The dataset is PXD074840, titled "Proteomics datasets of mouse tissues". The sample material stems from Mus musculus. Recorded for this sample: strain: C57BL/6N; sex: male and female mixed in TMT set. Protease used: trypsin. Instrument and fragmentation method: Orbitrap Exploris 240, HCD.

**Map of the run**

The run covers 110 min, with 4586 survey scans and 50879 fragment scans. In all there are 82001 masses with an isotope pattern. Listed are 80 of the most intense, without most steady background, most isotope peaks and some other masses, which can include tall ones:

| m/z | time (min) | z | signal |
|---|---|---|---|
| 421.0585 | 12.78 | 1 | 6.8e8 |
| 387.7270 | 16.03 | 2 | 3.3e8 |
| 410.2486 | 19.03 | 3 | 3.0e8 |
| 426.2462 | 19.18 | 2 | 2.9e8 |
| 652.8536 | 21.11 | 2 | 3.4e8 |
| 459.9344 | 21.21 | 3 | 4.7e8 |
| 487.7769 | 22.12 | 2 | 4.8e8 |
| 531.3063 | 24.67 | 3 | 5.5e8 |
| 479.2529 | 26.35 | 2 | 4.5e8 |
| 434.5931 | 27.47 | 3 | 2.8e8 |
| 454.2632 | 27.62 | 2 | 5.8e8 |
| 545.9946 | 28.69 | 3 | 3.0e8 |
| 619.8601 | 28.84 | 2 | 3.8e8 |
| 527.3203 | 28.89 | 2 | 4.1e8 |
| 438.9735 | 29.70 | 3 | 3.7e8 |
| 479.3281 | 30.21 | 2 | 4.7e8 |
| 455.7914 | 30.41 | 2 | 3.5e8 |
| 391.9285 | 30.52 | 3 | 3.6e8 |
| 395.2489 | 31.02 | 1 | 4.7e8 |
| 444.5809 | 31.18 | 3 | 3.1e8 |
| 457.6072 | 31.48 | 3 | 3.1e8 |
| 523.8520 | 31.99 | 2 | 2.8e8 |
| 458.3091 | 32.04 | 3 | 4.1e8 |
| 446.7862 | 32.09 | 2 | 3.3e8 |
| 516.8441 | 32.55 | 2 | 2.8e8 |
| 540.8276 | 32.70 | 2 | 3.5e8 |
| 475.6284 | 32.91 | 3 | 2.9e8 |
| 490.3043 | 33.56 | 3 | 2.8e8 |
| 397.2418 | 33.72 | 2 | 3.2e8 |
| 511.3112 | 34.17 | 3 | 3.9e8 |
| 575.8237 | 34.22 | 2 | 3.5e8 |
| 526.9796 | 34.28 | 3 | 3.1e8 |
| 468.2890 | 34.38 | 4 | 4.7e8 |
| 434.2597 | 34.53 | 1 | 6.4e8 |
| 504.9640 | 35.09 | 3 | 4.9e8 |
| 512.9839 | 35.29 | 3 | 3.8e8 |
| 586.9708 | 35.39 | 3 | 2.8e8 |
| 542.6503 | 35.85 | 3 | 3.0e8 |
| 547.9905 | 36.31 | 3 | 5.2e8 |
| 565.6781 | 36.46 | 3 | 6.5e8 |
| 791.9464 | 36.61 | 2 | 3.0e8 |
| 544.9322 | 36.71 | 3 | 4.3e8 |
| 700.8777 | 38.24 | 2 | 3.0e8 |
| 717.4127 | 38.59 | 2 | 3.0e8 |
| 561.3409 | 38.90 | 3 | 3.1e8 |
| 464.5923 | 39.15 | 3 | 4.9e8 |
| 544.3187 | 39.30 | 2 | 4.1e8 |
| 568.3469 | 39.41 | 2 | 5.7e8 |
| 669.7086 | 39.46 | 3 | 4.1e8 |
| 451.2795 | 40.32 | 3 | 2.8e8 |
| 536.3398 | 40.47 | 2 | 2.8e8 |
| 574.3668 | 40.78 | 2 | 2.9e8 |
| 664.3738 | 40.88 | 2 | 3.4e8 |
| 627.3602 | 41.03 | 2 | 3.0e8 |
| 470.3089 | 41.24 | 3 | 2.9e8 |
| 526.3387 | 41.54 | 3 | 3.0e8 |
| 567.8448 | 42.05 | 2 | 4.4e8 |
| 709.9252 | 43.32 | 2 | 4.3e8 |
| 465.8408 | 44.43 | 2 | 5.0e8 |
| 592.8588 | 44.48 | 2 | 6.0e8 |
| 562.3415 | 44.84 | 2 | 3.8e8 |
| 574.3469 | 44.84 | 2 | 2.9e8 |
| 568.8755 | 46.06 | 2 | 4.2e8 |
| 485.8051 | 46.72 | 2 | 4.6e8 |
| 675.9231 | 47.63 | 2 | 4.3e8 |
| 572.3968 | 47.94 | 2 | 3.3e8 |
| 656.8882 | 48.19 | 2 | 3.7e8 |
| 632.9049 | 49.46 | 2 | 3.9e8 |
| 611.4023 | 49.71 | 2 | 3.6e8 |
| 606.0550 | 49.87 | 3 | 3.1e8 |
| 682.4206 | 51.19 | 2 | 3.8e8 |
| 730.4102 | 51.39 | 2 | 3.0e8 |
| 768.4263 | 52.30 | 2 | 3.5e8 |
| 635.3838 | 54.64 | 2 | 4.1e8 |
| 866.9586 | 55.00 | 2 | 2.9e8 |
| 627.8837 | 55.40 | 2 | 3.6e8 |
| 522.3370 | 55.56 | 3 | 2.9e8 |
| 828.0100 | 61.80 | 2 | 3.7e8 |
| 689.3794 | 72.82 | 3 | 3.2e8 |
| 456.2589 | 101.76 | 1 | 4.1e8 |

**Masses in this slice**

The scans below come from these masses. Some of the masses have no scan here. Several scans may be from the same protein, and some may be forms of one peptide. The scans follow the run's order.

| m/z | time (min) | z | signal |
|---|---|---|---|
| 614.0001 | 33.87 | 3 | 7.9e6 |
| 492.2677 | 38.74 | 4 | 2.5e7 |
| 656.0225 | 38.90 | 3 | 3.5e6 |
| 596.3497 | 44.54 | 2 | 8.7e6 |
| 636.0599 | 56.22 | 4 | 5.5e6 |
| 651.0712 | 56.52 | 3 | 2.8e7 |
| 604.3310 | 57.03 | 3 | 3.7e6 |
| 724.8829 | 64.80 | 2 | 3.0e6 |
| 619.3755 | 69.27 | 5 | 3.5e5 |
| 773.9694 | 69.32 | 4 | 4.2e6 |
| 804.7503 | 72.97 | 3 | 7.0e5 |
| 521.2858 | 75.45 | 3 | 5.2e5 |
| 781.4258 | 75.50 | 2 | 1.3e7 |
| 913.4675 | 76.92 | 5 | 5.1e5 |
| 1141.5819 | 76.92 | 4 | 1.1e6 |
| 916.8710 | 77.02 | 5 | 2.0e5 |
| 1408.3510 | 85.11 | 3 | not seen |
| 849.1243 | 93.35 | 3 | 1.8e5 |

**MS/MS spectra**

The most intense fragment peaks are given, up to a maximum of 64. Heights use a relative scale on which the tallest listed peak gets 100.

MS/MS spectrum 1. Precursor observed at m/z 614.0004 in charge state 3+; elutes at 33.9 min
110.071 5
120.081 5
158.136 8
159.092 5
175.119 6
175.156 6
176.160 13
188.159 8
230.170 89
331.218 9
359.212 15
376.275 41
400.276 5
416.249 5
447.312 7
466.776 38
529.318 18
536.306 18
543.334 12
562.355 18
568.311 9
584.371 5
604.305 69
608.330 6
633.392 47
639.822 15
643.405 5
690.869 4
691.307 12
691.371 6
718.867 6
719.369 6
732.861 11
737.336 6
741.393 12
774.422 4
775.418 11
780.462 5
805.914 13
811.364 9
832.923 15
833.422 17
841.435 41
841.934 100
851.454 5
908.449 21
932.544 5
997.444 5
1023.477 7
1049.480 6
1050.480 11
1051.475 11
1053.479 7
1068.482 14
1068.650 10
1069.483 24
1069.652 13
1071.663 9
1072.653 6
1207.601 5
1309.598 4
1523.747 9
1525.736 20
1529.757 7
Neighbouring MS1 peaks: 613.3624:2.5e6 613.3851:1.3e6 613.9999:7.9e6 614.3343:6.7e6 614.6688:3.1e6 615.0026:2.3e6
Best hit: (tmt)-ETK(tmt)DC(cam)DAWK(tmt) (0.99)
Source protein: Ornithine aminotransferase, mitochondrial (Oat, P29758)
Fragment ions:
159.09 → Imm-W
230.17 → tag ion
331.22 → a1
359.21 → b1
376.28 → y1
466.78 → b4^2+
562.36 → y2
604.31 → b6^2+
608.33 → parent-17^3+
633.39 → y3
639.82 → b7^2+
690.87 → y7^2+
691.37 → y7^2+ M+1
732.86 → b8^2+
741.39 → y8^2+
908.45 → y5
932.54 → b4
1023.48 → y6
1207.60 → b6

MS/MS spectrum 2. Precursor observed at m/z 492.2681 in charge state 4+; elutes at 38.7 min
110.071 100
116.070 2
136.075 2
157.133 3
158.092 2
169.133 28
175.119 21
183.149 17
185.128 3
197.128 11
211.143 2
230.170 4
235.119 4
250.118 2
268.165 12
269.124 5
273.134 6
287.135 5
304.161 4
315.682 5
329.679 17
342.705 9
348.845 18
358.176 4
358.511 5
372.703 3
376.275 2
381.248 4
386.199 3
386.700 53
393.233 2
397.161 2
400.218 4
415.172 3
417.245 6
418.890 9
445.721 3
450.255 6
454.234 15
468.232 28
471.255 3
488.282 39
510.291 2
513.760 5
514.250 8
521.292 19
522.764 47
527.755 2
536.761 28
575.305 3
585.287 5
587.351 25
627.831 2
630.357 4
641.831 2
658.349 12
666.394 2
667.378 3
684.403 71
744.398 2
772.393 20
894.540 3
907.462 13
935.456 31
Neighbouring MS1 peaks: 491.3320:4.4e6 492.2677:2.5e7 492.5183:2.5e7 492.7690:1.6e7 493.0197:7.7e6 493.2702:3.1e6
Best hit: (tmt)-YGAHNYHPLPVALER (0.99)
Source protein: Ornithine aminotransferase, mitochondrial (Oat, P29758)
Fragment ions:
110.07 → Imm-H
136.08 → Imm-Y
157.13 → int. AL-28
158.09 → y1-17
169.13 → int. PV-28
175.12 → y1
183.15 → int. PL-28
185.13 → int. AL
197.13 → int. PV
211.14 → int. PL
230.17 → tag ion
235.12 → int. HP
268.17 → int. PVA
287.14 → y2-17
304.16 → y2
329.68 → b4^2+
342.71 → y6^2+
358.18 → b7^3+
358.51 → b7^3+ M+1
381.25 → int. LPVA
386.70 → b5^2+
393.23 → b1
400.22 → y3-17
415.17 → int. HNY
417.25 → y3
450.26 → b2
468.23 → b6^2+
471.26 → y4-17
488.28 → y4
510.29 → int. PVALE
521.29 → b3
527.76 → b7-18^2+
536.76 → b7^2+
585.29 → b8^2+
587.35 → y5
630.36 → a4
641.83 → b9^2+
658.35 → b4
666.39 → y6-18
667.38 → y6-17
684.40 → y6
744.40 → a5
772.39 → b5
894.54 → y8
907.46 → a6
935.46 → b6

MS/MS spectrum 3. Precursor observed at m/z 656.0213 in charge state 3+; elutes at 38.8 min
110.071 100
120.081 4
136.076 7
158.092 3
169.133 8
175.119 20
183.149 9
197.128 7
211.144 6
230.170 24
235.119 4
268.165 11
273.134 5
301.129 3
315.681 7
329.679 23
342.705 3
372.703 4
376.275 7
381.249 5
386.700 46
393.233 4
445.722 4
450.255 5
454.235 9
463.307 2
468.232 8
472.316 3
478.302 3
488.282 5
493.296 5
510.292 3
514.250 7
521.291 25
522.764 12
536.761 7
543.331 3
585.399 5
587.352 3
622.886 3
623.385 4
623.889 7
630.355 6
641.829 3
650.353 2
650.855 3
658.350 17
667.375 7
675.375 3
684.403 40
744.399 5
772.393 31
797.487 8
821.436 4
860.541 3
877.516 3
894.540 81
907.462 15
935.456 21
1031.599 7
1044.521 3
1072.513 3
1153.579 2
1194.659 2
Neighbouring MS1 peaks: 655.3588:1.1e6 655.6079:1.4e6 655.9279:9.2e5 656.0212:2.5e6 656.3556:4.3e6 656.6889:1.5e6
Same neutral mass as scan 2, in a different charge state and at about the same time. Shared peaks include scan 2's b7^2+, b9^2+, y1, y4, y5, y6, y6^2+ and y8.
Best hit: (tmt)-YGAHNYHPLPVALER (0.99)
Source protein: Ornithine aminotransferase, mitochondrial (Oat, P29758)
Fragment ions:
110.07 → Imm-H
136.08 → Imm-Y
158.09 → y1-17
169.13 → int. PV-28
175.12 → y1
183.15 → int. PL-28
197.13 → int. PV
211.14 → int. PL
230.17 → tag ion
235.12 → int. HP
268.17 → int. PVA
273.13 → int. YH-28
301.13 → int. YH
329.68 → b4^2+
342.71 → y6^2+
381.25 → int. LPVA
386.70 → b5^2+
393.23 → b1
450.26 → b2
468.23 → b6^2+
478.30 → int. PLPVA
488.28 → y4
493.30 → a3
510.29 → int. PVALE
521.29 → b3
536.76 → b7^2+
587.35 → y5
630.36 → a4
641.83 → b9^2+
658.35 → b4
667.38 → y6-17
684.40 → y6
744.40 → a5
772.39 → b5
797.49 → y7
877.52 → y8-17
894.54 → y8
907.46 → a6
935.46 → b6
1031.60 → y9
1044.52 → a7
1072.51 → b7
1194.66 → y10

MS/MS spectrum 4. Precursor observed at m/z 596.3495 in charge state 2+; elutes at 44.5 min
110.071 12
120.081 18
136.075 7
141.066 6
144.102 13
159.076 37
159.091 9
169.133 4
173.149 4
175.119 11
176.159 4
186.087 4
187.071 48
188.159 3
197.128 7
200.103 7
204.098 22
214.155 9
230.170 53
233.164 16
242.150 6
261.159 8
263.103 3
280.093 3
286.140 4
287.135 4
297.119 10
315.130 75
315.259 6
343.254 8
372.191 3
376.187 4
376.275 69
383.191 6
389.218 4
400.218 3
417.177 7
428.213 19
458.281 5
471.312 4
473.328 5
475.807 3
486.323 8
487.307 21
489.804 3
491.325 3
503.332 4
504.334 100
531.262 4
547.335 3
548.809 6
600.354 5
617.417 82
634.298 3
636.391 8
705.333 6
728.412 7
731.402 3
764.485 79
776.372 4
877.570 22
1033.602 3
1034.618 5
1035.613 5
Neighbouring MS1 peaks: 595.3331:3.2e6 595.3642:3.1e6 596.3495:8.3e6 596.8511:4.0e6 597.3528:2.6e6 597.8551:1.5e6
Best hit: no confident match

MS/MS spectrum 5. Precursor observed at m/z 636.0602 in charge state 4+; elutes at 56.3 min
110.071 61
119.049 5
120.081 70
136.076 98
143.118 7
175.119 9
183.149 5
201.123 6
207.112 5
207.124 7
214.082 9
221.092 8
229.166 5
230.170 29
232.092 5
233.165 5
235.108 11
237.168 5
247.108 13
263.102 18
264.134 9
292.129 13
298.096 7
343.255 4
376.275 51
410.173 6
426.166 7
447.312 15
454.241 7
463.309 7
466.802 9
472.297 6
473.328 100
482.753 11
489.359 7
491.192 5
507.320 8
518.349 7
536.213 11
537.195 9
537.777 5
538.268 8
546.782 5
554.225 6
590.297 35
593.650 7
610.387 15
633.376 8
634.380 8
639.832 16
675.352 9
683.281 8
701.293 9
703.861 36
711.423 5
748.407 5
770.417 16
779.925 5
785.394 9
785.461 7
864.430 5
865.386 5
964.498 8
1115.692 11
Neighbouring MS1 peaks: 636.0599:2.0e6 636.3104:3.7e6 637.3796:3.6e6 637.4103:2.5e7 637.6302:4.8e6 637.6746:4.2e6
Best hit: QYFDFLSAYGAVSQGHC(cam)HPK(tmt) (0.99)
Source protein: Ornithine aminotransferase, mitochondrial (Oat, P29758)
Fragment ions:
110.07 → Imm-H
120.08 → Imm-F
136.08 → Imm-Y
201.12 → int. LS
207.11 → int. AY-28
221.09 → int. YG
230.17 → tag ion
235.11 → int. AY
237.17 → y2^2+
263.10 → int. FD
264.13 → a2
292.13 → b2
298.10 → int. HC(cam)
376.28 → y1
410.17 → int. FDF
426.17 → int. YFD
454.24 → y5^2+
473.33 → y2
482.75 → y6^2+
536.21 → b4-18
537.20 → b4-17
538.27 → y7-17^2+
546.78 → y7^2+
554.23 → b4
590.30 → y8^2+
610.39 → y3
639.83 → y9^2+
675.35 → y10^2+
683.28 → b5-18
701.29 → b5
703.86 → y11^2+
770.42 → y4
785.39 → y12^2+
864.43 → y14^2+
964.50 → y6

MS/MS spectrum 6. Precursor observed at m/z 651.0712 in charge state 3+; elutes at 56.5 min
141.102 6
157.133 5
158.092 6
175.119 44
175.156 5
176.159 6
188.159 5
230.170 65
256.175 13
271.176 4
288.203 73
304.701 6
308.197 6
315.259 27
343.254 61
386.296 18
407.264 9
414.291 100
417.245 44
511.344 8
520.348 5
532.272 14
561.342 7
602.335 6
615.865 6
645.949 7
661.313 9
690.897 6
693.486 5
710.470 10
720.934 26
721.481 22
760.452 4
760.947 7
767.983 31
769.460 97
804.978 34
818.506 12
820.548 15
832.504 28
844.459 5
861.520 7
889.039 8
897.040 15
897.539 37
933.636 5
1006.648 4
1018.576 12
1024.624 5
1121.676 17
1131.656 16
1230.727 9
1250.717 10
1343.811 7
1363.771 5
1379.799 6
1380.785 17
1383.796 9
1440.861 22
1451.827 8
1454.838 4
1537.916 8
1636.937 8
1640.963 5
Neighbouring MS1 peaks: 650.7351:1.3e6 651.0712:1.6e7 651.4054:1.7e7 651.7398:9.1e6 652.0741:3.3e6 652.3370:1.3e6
Best hit: (tmt)-LAPPLVIK(tmt)EDEIR (0.99)
Source protein: Ornithine aminotransferase, mitochondrial (Oat, P29758)
Fragment ions:
158.09 → y1-17
175.12 → y1
230.17 → tag ion
271.18 → y2-17
288.20 → y2
308.20 → int. PPL
315.26 → a1
343.25 → b1
386.30 → a2
407.26 → int. PPLV
414.29 → b2
417.25 → y3
511.34 → b3
520.35 → int. PPLVI
532.27 → y4
602.34 → int. K(tmt)ED
615.87 → y8^2+
645.95 → b8^2+
661.31 → y5
693.49 → a5
710.47 → b9^2+
720.93 → y10^2+
721.48 → b5
760.45 → y11-18^2+
760.95 → y11-17^2+
767.98 → b10^2+
769.46 → y11^2+
804.98 → y12^2+
820.55 → b6
832.50 → b11^2+
889.04 → b12^2+
933.64 → b7
1018.58 → y6
1131.66 → y7
1230.73 → y8
1343.81 → y9
1440.86 → y10
1537.92 → y11

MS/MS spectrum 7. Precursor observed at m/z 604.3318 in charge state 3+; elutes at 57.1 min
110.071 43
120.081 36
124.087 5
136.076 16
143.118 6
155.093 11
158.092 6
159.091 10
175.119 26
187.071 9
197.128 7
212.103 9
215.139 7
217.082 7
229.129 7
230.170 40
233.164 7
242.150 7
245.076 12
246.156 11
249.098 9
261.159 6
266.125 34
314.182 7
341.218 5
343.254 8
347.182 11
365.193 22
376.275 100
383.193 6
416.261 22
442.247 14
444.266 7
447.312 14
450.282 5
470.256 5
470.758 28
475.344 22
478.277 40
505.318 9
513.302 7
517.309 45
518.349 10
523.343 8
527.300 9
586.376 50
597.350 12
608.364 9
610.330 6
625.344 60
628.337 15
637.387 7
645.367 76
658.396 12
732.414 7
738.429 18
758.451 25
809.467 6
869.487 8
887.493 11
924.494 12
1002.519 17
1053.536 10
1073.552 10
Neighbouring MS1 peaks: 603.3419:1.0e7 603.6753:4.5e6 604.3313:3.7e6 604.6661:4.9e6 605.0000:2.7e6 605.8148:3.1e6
Best hit: HQVLFIADEIQTGLAR (0.99)
Source protein: Ornithine aminotransferase, mitochondrial (Oat, P29758)
Fragment ions:
110.07 → Imm-H
120.08 → Imm-F
158.09 → y1-17
175.12 → y1
187.07 → int. AD
217.08 → int. DE-28
229.13 → y2-17
233.16 → int. LF-28
242.15 → int. IQ
245.08 → int. DE
246.16 → y2
249.10 → b2-17
261.16 → int. LF
266.13 → b2
314.18 → y6-18^2+
341.22 → int. QVL
347.18 → b3-18
365.19 → b3
416.26 → y4
450.28 → a4
478.28 → b4
517.31 → y5
597.35 → a5
625.34 → b5
628.34 → y6-17
645.37 → y6
738.43 → b6
758.45 → y7
809.47 → b7
869.49 → y8-18
887.49 → y8
924.49 → b8
1002.52 → y9
1053.54 → b9
1073.55 → y10

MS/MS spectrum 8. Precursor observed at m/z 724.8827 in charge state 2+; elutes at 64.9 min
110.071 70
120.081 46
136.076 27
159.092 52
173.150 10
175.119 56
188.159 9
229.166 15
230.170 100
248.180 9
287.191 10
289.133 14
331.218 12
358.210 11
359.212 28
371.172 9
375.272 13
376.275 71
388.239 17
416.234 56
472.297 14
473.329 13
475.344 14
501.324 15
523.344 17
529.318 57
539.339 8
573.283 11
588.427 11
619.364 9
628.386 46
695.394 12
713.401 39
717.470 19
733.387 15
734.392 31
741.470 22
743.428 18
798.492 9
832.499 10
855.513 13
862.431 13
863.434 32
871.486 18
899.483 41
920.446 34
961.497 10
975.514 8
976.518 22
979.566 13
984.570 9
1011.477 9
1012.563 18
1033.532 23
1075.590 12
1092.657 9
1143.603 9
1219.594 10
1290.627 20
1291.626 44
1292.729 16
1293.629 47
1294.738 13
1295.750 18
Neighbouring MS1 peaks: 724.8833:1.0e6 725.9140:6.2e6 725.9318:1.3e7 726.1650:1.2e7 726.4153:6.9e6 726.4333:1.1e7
Best hit: (tmt)-GELPSWIMMR (0.99)
Source protein: ATP synthase F(0) complex subunit f, mitochondrial (Atp5mf, P56135)
Fragment ions:
159.09 → Imm-W
175.12 → y1
230.17 → tag ion
287.19 → b1
289.13 → y2-17
371.17 → int. PSW
388.24 → a2
416.23 → b2
501.32 → a3
529.32 → b3
573.28 → y9-17^2+
695.39 → b5-18
713.40 → b5
871.49 → a6
899.48 → b6
920.45 → y7
984.57 → a7
1012.56 → b7
1033.53 → y8
1143.60 → b8

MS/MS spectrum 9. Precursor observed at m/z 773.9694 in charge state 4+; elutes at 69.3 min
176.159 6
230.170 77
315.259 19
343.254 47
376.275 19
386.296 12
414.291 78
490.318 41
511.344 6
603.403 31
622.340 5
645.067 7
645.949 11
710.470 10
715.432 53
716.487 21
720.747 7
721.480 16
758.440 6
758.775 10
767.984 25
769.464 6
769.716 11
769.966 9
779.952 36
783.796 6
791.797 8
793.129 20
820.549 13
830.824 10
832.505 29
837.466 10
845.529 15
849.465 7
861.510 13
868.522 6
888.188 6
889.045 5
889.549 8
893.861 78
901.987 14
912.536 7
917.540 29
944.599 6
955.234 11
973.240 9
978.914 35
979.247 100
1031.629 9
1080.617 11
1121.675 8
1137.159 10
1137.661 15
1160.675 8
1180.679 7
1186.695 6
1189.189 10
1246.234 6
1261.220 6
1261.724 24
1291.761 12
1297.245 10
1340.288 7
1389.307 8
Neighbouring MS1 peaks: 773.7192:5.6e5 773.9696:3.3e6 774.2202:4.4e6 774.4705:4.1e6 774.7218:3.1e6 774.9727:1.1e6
Against scan 6, the neutral mass is about 1141.66 Da heavier. The peaks in common include scan 6's b3, b5, b6, b8^2+, b9^2+, b10^2+, b11^2+ and b12^2+. Shifted by that mass, divided by the ion's charge: that scan's y8^2+ to 1186.70 (y16^2+ here), y10^2+ to 1291.76 (y18^2+ here), y11^2+ to 1340.29 (y19^2+ here).
Best hit: (tmt)-LAPPLVIK(tmt)EDEIRESVEIINK(tmt) (0.99)
Source protein: Ornithine aminotransferase, mitochondrial (Oat, P29758)
Fragment ions:
230.17 → tag ion
315.26 → a1
343.25 → b1
376.28 → y1
386.30 → a2
414.29 → b2
490.32 → y2
511.34 → b3
603.40 → y3
645.07 → b13^3+
645.95 → b8^2+
710.47 → b9^2+
715.43 → y10^2+
716.49 → y4
720.75 → y14^3+
721.48 → b5
758.44 → y15^3+
758.78 → y15^3+ M+1
767.98 → b10^2+
769.46 → parent-18^4+
769.72 → parent-17^4+
769.97 → parent-17^4+ M+1
779.95 → y11^2+
793.13 → b17^3+
820.55 → b6
830.82 → b18^3+
832.51 → b11^2+
837.47 → y12^2+
845.53 → y5
861.51 → y18^3+
868.52 → b19^3+
889.05 → b12^2+
889.55 → b12^2+ M+1
893.86 → y19^3+
901.99 → y13^2+
917.54 → y20^3+
944.60 → y6
1031.63 → y7
1080.62 → y14^2+
1137.16 → y15^2+
1137.66 → y15^2+ M+1
1160.68 → y8
1180.68 → b17-17^2+
1186.70 → y16^2+
1189.19 → b17^2+
1291.76 → y18^2+
1340.29 → y19^2+

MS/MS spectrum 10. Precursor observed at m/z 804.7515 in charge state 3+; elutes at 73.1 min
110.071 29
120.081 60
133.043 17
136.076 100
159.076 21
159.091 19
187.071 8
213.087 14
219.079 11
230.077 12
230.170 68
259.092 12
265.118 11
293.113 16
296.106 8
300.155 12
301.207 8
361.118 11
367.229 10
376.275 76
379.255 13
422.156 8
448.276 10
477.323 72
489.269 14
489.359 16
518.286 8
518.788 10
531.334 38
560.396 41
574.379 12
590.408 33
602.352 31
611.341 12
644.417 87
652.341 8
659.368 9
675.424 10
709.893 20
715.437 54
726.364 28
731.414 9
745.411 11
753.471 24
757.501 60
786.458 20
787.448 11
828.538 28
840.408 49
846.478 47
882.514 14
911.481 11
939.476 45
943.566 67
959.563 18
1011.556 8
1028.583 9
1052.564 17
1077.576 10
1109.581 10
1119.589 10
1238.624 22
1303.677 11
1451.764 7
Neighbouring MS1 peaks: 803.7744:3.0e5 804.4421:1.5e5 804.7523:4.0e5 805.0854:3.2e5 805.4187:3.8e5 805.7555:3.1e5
Best hit: (tmt)-AFYN(deam)NVLGEYEEYITK(tmt) (0.95)
Source protein: Ornithine aminotransferase, mitochondrial (Oat, P29758)
Fragment ions:
120.08 → Imm-F
136.08 → Imm-Y
230.17 → tag ion
300.16 → int. LGE
301.21 → b1
376.28 → y1
422.16 → int. EYE
448.28 → b2
477.32 → y2
590.41 → y3
611.34 → b3
652.34 → y8^2+
726.36 → b4
753.47 → y4
840.41 → b5
882.51 → y5
911.48 → a6
939.48 → b6
1011.56 → y6
1052.56 → b7
1109.58 → b8
1238.62 → b9

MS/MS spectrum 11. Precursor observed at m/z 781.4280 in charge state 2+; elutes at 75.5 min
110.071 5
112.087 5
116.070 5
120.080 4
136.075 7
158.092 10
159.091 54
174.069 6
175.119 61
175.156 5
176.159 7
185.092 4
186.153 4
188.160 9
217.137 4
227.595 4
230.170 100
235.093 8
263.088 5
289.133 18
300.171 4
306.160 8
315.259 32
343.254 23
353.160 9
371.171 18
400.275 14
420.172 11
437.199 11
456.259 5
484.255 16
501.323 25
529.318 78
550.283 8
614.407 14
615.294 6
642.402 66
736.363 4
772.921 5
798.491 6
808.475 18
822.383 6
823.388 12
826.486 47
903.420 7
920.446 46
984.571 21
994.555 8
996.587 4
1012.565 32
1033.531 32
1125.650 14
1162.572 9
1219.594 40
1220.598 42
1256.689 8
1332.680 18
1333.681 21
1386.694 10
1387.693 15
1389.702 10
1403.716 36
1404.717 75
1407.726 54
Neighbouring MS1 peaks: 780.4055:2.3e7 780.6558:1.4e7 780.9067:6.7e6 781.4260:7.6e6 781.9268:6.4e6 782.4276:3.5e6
Compared with scan 8, the neutral mass is about 113.09 Da heavier. Shared peaks include scan 8's y1, y7 and y8. Moved by the same mass: that scan's b1 to 400.28 (b2 here), b2 to 529.32 (b3 here), b3 to 642.40 (b4 here), b5 to 826.49 (b6 here), b6 to 1012.57 (b7 here).
Best hit: (tmt)-LGELPSWIMMR (0.99)
Source protein: ATP synthase F(0) complex subunit f, mitochondrial (Atp5mf, P56135)
Fragment ions:
112.09 → Imm-R-17
158.09 → y1-17
159.09 → Imm-W
175.12 → y1
185.09 → int. PS
230.17 → tag ion
235.09 → int. MM-28
263.09 → int. MM
289.13 → y2-17
300.17 → int. WI
306.16 → y2
315.26 → a1
343.25 → b1
353.16 → int. PSW-18
371.17 → int. PSW
400.28 → b2
420.17 → y3-17
437.20 → y3
484.26 → int. LPSW
501.32 → a3
529.32 → b3
550.28 → y4
614.41 → a4
615.29 → int. PSWIM
642.40 → b4
736.36 → y5
798.49 → a6
808.48 → b6-18
823.39 → y6
826.49 → b6
903.42 → y7-17
920.45 → y7
984.57 → a7
994.56 → b7-18
1012.57 → b7
1033.53 → y8
1125.65 → b8
1162.57 → y9
1219.59 → y10
1220.60 → y10 M+1
1256.69 → b9

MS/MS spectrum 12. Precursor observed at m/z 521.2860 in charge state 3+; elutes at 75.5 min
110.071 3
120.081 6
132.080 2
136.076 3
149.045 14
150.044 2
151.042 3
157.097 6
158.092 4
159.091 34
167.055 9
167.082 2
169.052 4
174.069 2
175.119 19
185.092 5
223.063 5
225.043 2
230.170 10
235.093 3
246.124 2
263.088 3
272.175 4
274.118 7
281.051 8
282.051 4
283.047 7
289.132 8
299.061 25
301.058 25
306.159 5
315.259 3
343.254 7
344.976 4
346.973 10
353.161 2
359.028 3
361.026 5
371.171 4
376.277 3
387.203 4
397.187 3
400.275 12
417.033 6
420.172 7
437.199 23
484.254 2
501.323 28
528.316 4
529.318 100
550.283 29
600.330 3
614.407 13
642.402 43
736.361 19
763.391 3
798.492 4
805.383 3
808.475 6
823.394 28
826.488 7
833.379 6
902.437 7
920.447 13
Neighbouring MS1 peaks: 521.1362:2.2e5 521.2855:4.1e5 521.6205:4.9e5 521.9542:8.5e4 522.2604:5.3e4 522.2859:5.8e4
Same neutral mass as scan 11, at another charge and at about the same time. Shared peaks include that scan's b6, y1, y2, y3, y4, y5, y6 and y7.
Best hit: (tmt)-LGELPSWIMMR (0.99)
Source protein: ATP synthase F(0) complex subunit f, mitochondrial (Atp5mf, P56135)
Fragment ions:
157.10 → int. PS-28
158.09 → y1-17
159.09 → Imm-W
167.08 → int. PS-18
175.12 → y1
185.09 → int. PS
230.17 → tag ion
235.09 → int. MM-28
246.12 → int. SW-28
263.09 → int. MM
274.12 → int. SW
289.13 → y2-17
306.16 → y2
315.26 → a1
343.25 → b1
353.16 → int. PSW-18
371.17 → int. PSW
387.20 → int. SWI
400.28 → b2
420.17 → y3-17
437.20 → y3
484.25 → int. LPSW
501.32 → a3
529.32 → b3
550.28 → y4
614.41 → a4
642.40 → b4
736.36 → y5
798.49 → a6
805.38 → y6-18
808.48 → b6-18
823.39 → y6
826.49 → b6
902.44 → y7-18
920.45 → y7

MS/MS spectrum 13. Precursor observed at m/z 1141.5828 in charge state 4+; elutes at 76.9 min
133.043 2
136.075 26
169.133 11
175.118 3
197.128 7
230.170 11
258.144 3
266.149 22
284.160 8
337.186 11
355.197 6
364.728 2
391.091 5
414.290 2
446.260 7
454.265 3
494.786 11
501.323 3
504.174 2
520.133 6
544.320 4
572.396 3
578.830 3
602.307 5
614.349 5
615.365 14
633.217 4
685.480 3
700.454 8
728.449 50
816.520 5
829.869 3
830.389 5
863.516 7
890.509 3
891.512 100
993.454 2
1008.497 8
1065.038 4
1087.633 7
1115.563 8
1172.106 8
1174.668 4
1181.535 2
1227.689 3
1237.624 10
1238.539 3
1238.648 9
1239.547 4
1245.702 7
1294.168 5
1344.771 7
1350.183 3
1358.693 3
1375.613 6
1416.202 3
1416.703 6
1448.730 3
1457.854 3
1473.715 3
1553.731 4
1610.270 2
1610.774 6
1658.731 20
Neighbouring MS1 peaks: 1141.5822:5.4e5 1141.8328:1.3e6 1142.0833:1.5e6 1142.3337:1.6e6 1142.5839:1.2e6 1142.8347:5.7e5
Best hit: (tmt)-ALSGGLYPVSAVLC(cam)DDEIMLTIK(tmt)PGEHGSTYGGNPLGC(cam)R (0.99)
Source protein: Ornithine aminotransferase, mitochondrial (Oat, P29758)
Fragment ions:
133.04 → Imm-C(cam)
136.08 → Imm-Y
169.13 → int. PV-28
175.12 → y1
197.13 → int. PV
230.17 → tag ion
258.14 → int. LSG
266.15 → int. PVS-18
284.16 → int. PVS
355.20 → int. PVSA
391.09 → int. C(cam)DD
414.29 → b2
454.27 → int. PVSAV
501.32 → b3
504.17 → int. LC(cam)DD
520.13 → int. C(cam)DDE
572.40 → int. TIK(tmt)
602.31 → y5
615.37 → b5
685.48 → int. LTIK(tmt)
700.45 → a6
728.45 → b6
829.87 → y16^2+
830.39 → y8
863.52 → a7
891.51 → b7
993.45 → y9
1008.50 → y17^2+
1065.04 → y18^2+
1087.63 → b9
1115.56 → y19^2+
1172.11 → y20^2+
1174.67 → b10
1181.54 → y11
1227.69 → b11-18
1237.62 → y21^2+
1245.70 → b11
1294.17 → y22^2+
1344.77 → b12
1350.18 → y23-17^2+
1358.69 → y23^2+
1375.61 → y13
1416.20 → y24^2+
1416.70 → y24^2+ M+1
1457.85 → b13
1473.72 → y25^2+
1553.73 → y26^2+
1610.27 → y27^2+
1610.77 → y27^2+ M+1
1658.73 → y16

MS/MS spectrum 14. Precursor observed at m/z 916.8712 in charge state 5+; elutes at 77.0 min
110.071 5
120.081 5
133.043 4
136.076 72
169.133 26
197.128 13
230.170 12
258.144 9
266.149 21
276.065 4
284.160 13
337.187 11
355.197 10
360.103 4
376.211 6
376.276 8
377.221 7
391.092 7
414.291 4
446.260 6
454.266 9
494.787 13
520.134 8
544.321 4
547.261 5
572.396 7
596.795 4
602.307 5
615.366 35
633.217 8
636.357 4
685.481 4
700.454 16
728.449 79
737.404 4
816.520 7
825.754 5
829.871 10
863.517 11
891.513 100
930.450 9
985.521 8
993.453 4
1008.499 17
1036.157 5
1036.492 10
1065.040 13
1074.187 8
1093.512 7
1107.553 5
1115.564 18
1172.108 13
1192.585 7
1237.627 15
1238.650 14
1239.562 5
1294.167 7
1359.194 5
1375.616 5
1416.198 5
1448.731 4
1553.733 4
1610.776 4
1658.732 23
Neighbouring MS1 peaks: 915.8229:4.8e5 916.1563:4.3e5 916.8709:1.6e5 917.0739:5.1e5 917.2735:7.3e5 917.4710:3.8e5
Best hit: (tmt)-ALSGGLYP(ox)VSAVLC(cam)DDEIMLTIK(tmt)PGEHGSTYGGNPLGC(cam)R with an M+1 precursor (0.45); alternatively (tmt)-ALSGGLYPVSAVLC(cam)DDEIM(ox)LTIK(tmt)PGEHGSTYGGNPLGC(cam)R with an M+1 precursor (0.45)
Localization is not certain.
Source protein: Ornithine aminotransferase, mitochondrial (Oat, P29758)
Fragment ions under the best match:
110.07 → Imm-H
133.04 → Imm-C(cam)
136.08 → Imm-Y
230.17 → tag ion
258.14 → int. LSG
276.07 → int. C(cam)D
360.10 → int. DDE
391.09 → int. C(cam)DD
414.29 → b2
520.13 → int. C(cam)DDE
572.40 → int. TIK(tmt)
602.31 → y5
615.37 → b5
685.48 → int. LTIK(tmt)
700.45 → a6
728.45 → b6
829.87 → y16^2+
863.52 → a7
891.51 → b7
993.45 → y9
1008.50 → y17^2+
1036.16 → y26^3+
1036.49 → y26^3+ M+1
1065.04 → y18^2+
1115.56 → y19^2+
1172.11 → y20^2+
1192.59 → y31^3+
1237.63 → y21^2+
1294.17 → y22^2+
1375.62 → y13
1416.20 → y24^2+
1553.73 → y26^2+
1658.73 → y16

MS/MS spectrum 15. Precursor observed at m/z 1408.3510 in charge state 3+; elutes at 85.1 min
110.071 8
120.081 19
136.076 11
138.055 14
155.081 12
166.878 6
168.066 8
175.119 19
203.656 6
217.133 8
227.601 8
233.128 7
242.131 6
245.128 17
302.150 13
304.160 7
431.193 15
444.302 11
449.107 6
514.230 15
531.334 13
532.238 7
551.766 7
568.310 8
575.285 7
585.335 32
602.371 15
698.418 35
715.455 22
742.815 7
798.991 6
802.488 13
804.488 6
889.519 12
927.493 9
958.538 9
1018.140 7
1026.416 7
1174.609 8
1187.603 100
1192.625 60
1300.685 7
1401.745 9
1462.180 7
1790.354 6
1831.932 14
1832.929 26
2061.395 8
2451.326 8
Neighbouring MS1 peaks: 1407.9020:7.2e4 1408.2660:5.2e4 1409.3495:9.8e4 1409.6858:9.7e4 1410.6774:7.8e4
Best hit: (tmt)-TLSAISSSTDPTSYDGFGPFMPGFETIPYNDLPALER (0.90)
Source protein: Ornithine aminotransferase, mitochondrial (Oat, P29758)
Fragment ions:
120.08 → Imm-F
136.08 → Imm-Y
155.08 → int. GP
175.12 → y1
217.13 → int. PF-28
245.13 → int. PF
302.15 → int. FGP
304.16 → y2
431.19 → int. PGFE
444.30 → b2
531.33 → b3
532.24 → int. PGFET
568.31 → y5-17
585.34 → y5
602.37 → b4
698.42 → y6
715.46 → b5
802.49 → b6
889.52 → b7
927.49 → y8
958.54 → b8-18
1174.61 → b10-18
1187.60 → y10
1192.63 → b10
1300.69 → y11
1401.75 → y12
1831.93 → y16
1832.93 → y16 M+1

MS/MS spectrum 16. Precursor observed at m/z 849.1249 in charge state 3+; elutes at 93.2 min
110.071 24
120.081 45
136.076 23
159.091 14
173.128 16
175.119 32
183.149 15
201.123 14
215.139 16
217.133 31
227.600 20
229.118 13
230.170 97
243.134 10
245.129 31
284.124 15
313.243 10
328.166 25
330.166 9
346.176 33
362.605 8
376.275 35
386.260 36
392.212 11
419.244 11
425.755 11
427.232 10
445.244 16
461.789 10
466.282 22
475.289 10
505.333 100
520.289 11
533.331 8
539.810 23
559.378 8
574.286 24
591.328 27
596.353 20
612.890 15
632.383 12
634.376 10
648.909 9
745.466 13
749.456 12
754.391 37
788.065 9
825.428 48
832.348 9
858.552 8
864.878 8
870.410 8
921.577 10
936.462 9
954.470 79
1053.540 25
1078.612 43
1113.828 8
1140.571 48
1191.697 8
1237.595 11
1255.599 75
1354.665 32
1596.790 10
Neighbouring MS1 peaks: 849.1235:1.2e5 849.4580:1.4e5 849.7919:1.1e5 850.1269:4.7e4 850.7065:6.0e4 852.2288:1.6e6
Best hit: FK(tmt)PFTVEIVDSVEAYATMLR (0.99)
Source protein: Phosphoglucomutase-1 (Pgm1, Q9D0F9)
Fragment ions:
120.08 → Imm-F
136.08 → Imm-Y
173.13 → int. TV-28
175.12 → y1
201.12 → int. TV
215.14 → int. EI-28
217.13 → int. PF-28
229.12 → int. VE
230.17 → tag ion
243.13 → int. EI
245.13 → int. PF
328.17 → int. PFT-18
330.17 → int. TVE
346.18 → int. PFT
419.24 → y3
425.76 → b5^2+
445.24 → int. PFTV
466.28 → b6-18^2+
475.29 → b6^2+
505.33 → b2
520.29 → y4
539.81 → b7^2+
574.29 → int. PFTVE
591.33 → y5
596.35 → b8^2+
749.46 → b4
754.39 → y6
825.43 → y7
936.46 → y8-18
954.47 → y8
1053.54 → y9
1078.61 → b7
1140.57 → y10
1191.70 → b8
1237.60 → y11-18
1255.60 → y11
1354.67 → y12
1596.79 → y14

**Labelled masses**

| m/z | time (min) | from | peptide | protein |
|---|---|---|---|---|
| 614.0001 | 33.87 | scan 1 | (tmt)-ETK(tmt)DC(cam)DAWK(tmt) | Oat |
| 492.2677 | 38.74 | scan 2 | (tmt)-YGAHNYHPLPVALER | Oat |
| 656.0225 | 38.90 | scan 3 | (tmt)-YGAHNYHPLPVALER | Oat |
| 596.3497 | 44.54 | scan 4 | not assigned | - |
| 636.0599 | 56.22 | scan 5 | QYFDFLSAYGAVSQGHC(cam)HPK(tmt) | Oat |
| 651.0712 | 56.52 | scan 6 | (tmt)-LAPPLVIK(tmt)EDEIR | Oat |
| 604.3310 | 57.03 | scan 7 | HQVLFIADEIQTGLAR | Oat |
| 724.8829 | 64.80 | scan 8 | (tmt)-GELPSWIMMR | Atp5mf |
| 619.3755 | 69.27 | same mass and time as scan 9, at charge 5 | (tmt)-LAPPLVIK(tmt)EDEIRESVEIINK(tmt) | Oat |
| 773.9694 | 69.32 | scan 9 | (tmt)-LAPPLVIK(tmt)EDEIRESVEIINK(tmt) | Oat |
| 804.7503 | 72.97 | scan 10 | (tmt)-AFYN(deam)NVLGEYEEYITK(tmt) | Oat |
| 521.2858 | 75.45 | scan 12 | (tmt)-LGELPSWIMMR | Atp5mf |
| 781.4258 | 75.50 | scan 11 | (tmt)-LGELPSWIMMR | Atp5mf |
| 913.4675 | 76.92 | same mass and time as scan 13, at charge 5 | (tmt)-ALSGGLYPVSAVLC(cam)DDEIMLTIK(tmt)PGEHGSTYGGNPLGC(cam)R | Oat |
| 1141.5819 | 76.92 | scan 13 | (tmt)-ALSGGLYPVSAVLC(cam)DDEIMLTIK(tmt)PGEHGSTYGGNPLGC(cam)R | Oat |
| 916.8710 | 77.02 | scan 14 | (tmt)-ALSGGLYP(ox)VSAVLC(cam)DDEIMLTIK(tmt)PGEHGSTYGGNPLGC(cam)R with an M+1 precursor (site uncertain) | Oat |
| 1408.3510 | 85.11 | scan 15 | (tmt)-TLSAISSSTDPTSYDGFGPFMPGFETIPYNDLPALER | Oat |
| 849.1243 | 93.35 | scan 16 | FK(tmt)PFTVEIVDSVEAYATMLR | Pgm1 |

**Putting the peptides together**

- Scans 1, 2, 3, 5, 6, 7, 9, 10, 13, 14 and 15: 9 peptides of Ornithine aminotransferase, mitochondrial (Oat, P29758). These scans cover residues 50-64, 77-96, 114-129, 181-217, 256-271, 293-331, 384-392 and 414-434 of its 439 residues.
- Scans 8, 11 and 12: 2 peptides of ATP synthase F(0) complex subunit f, mitochondrial (Atp5mf, P56135). These scans cover residues 17-27 of its 88 residues.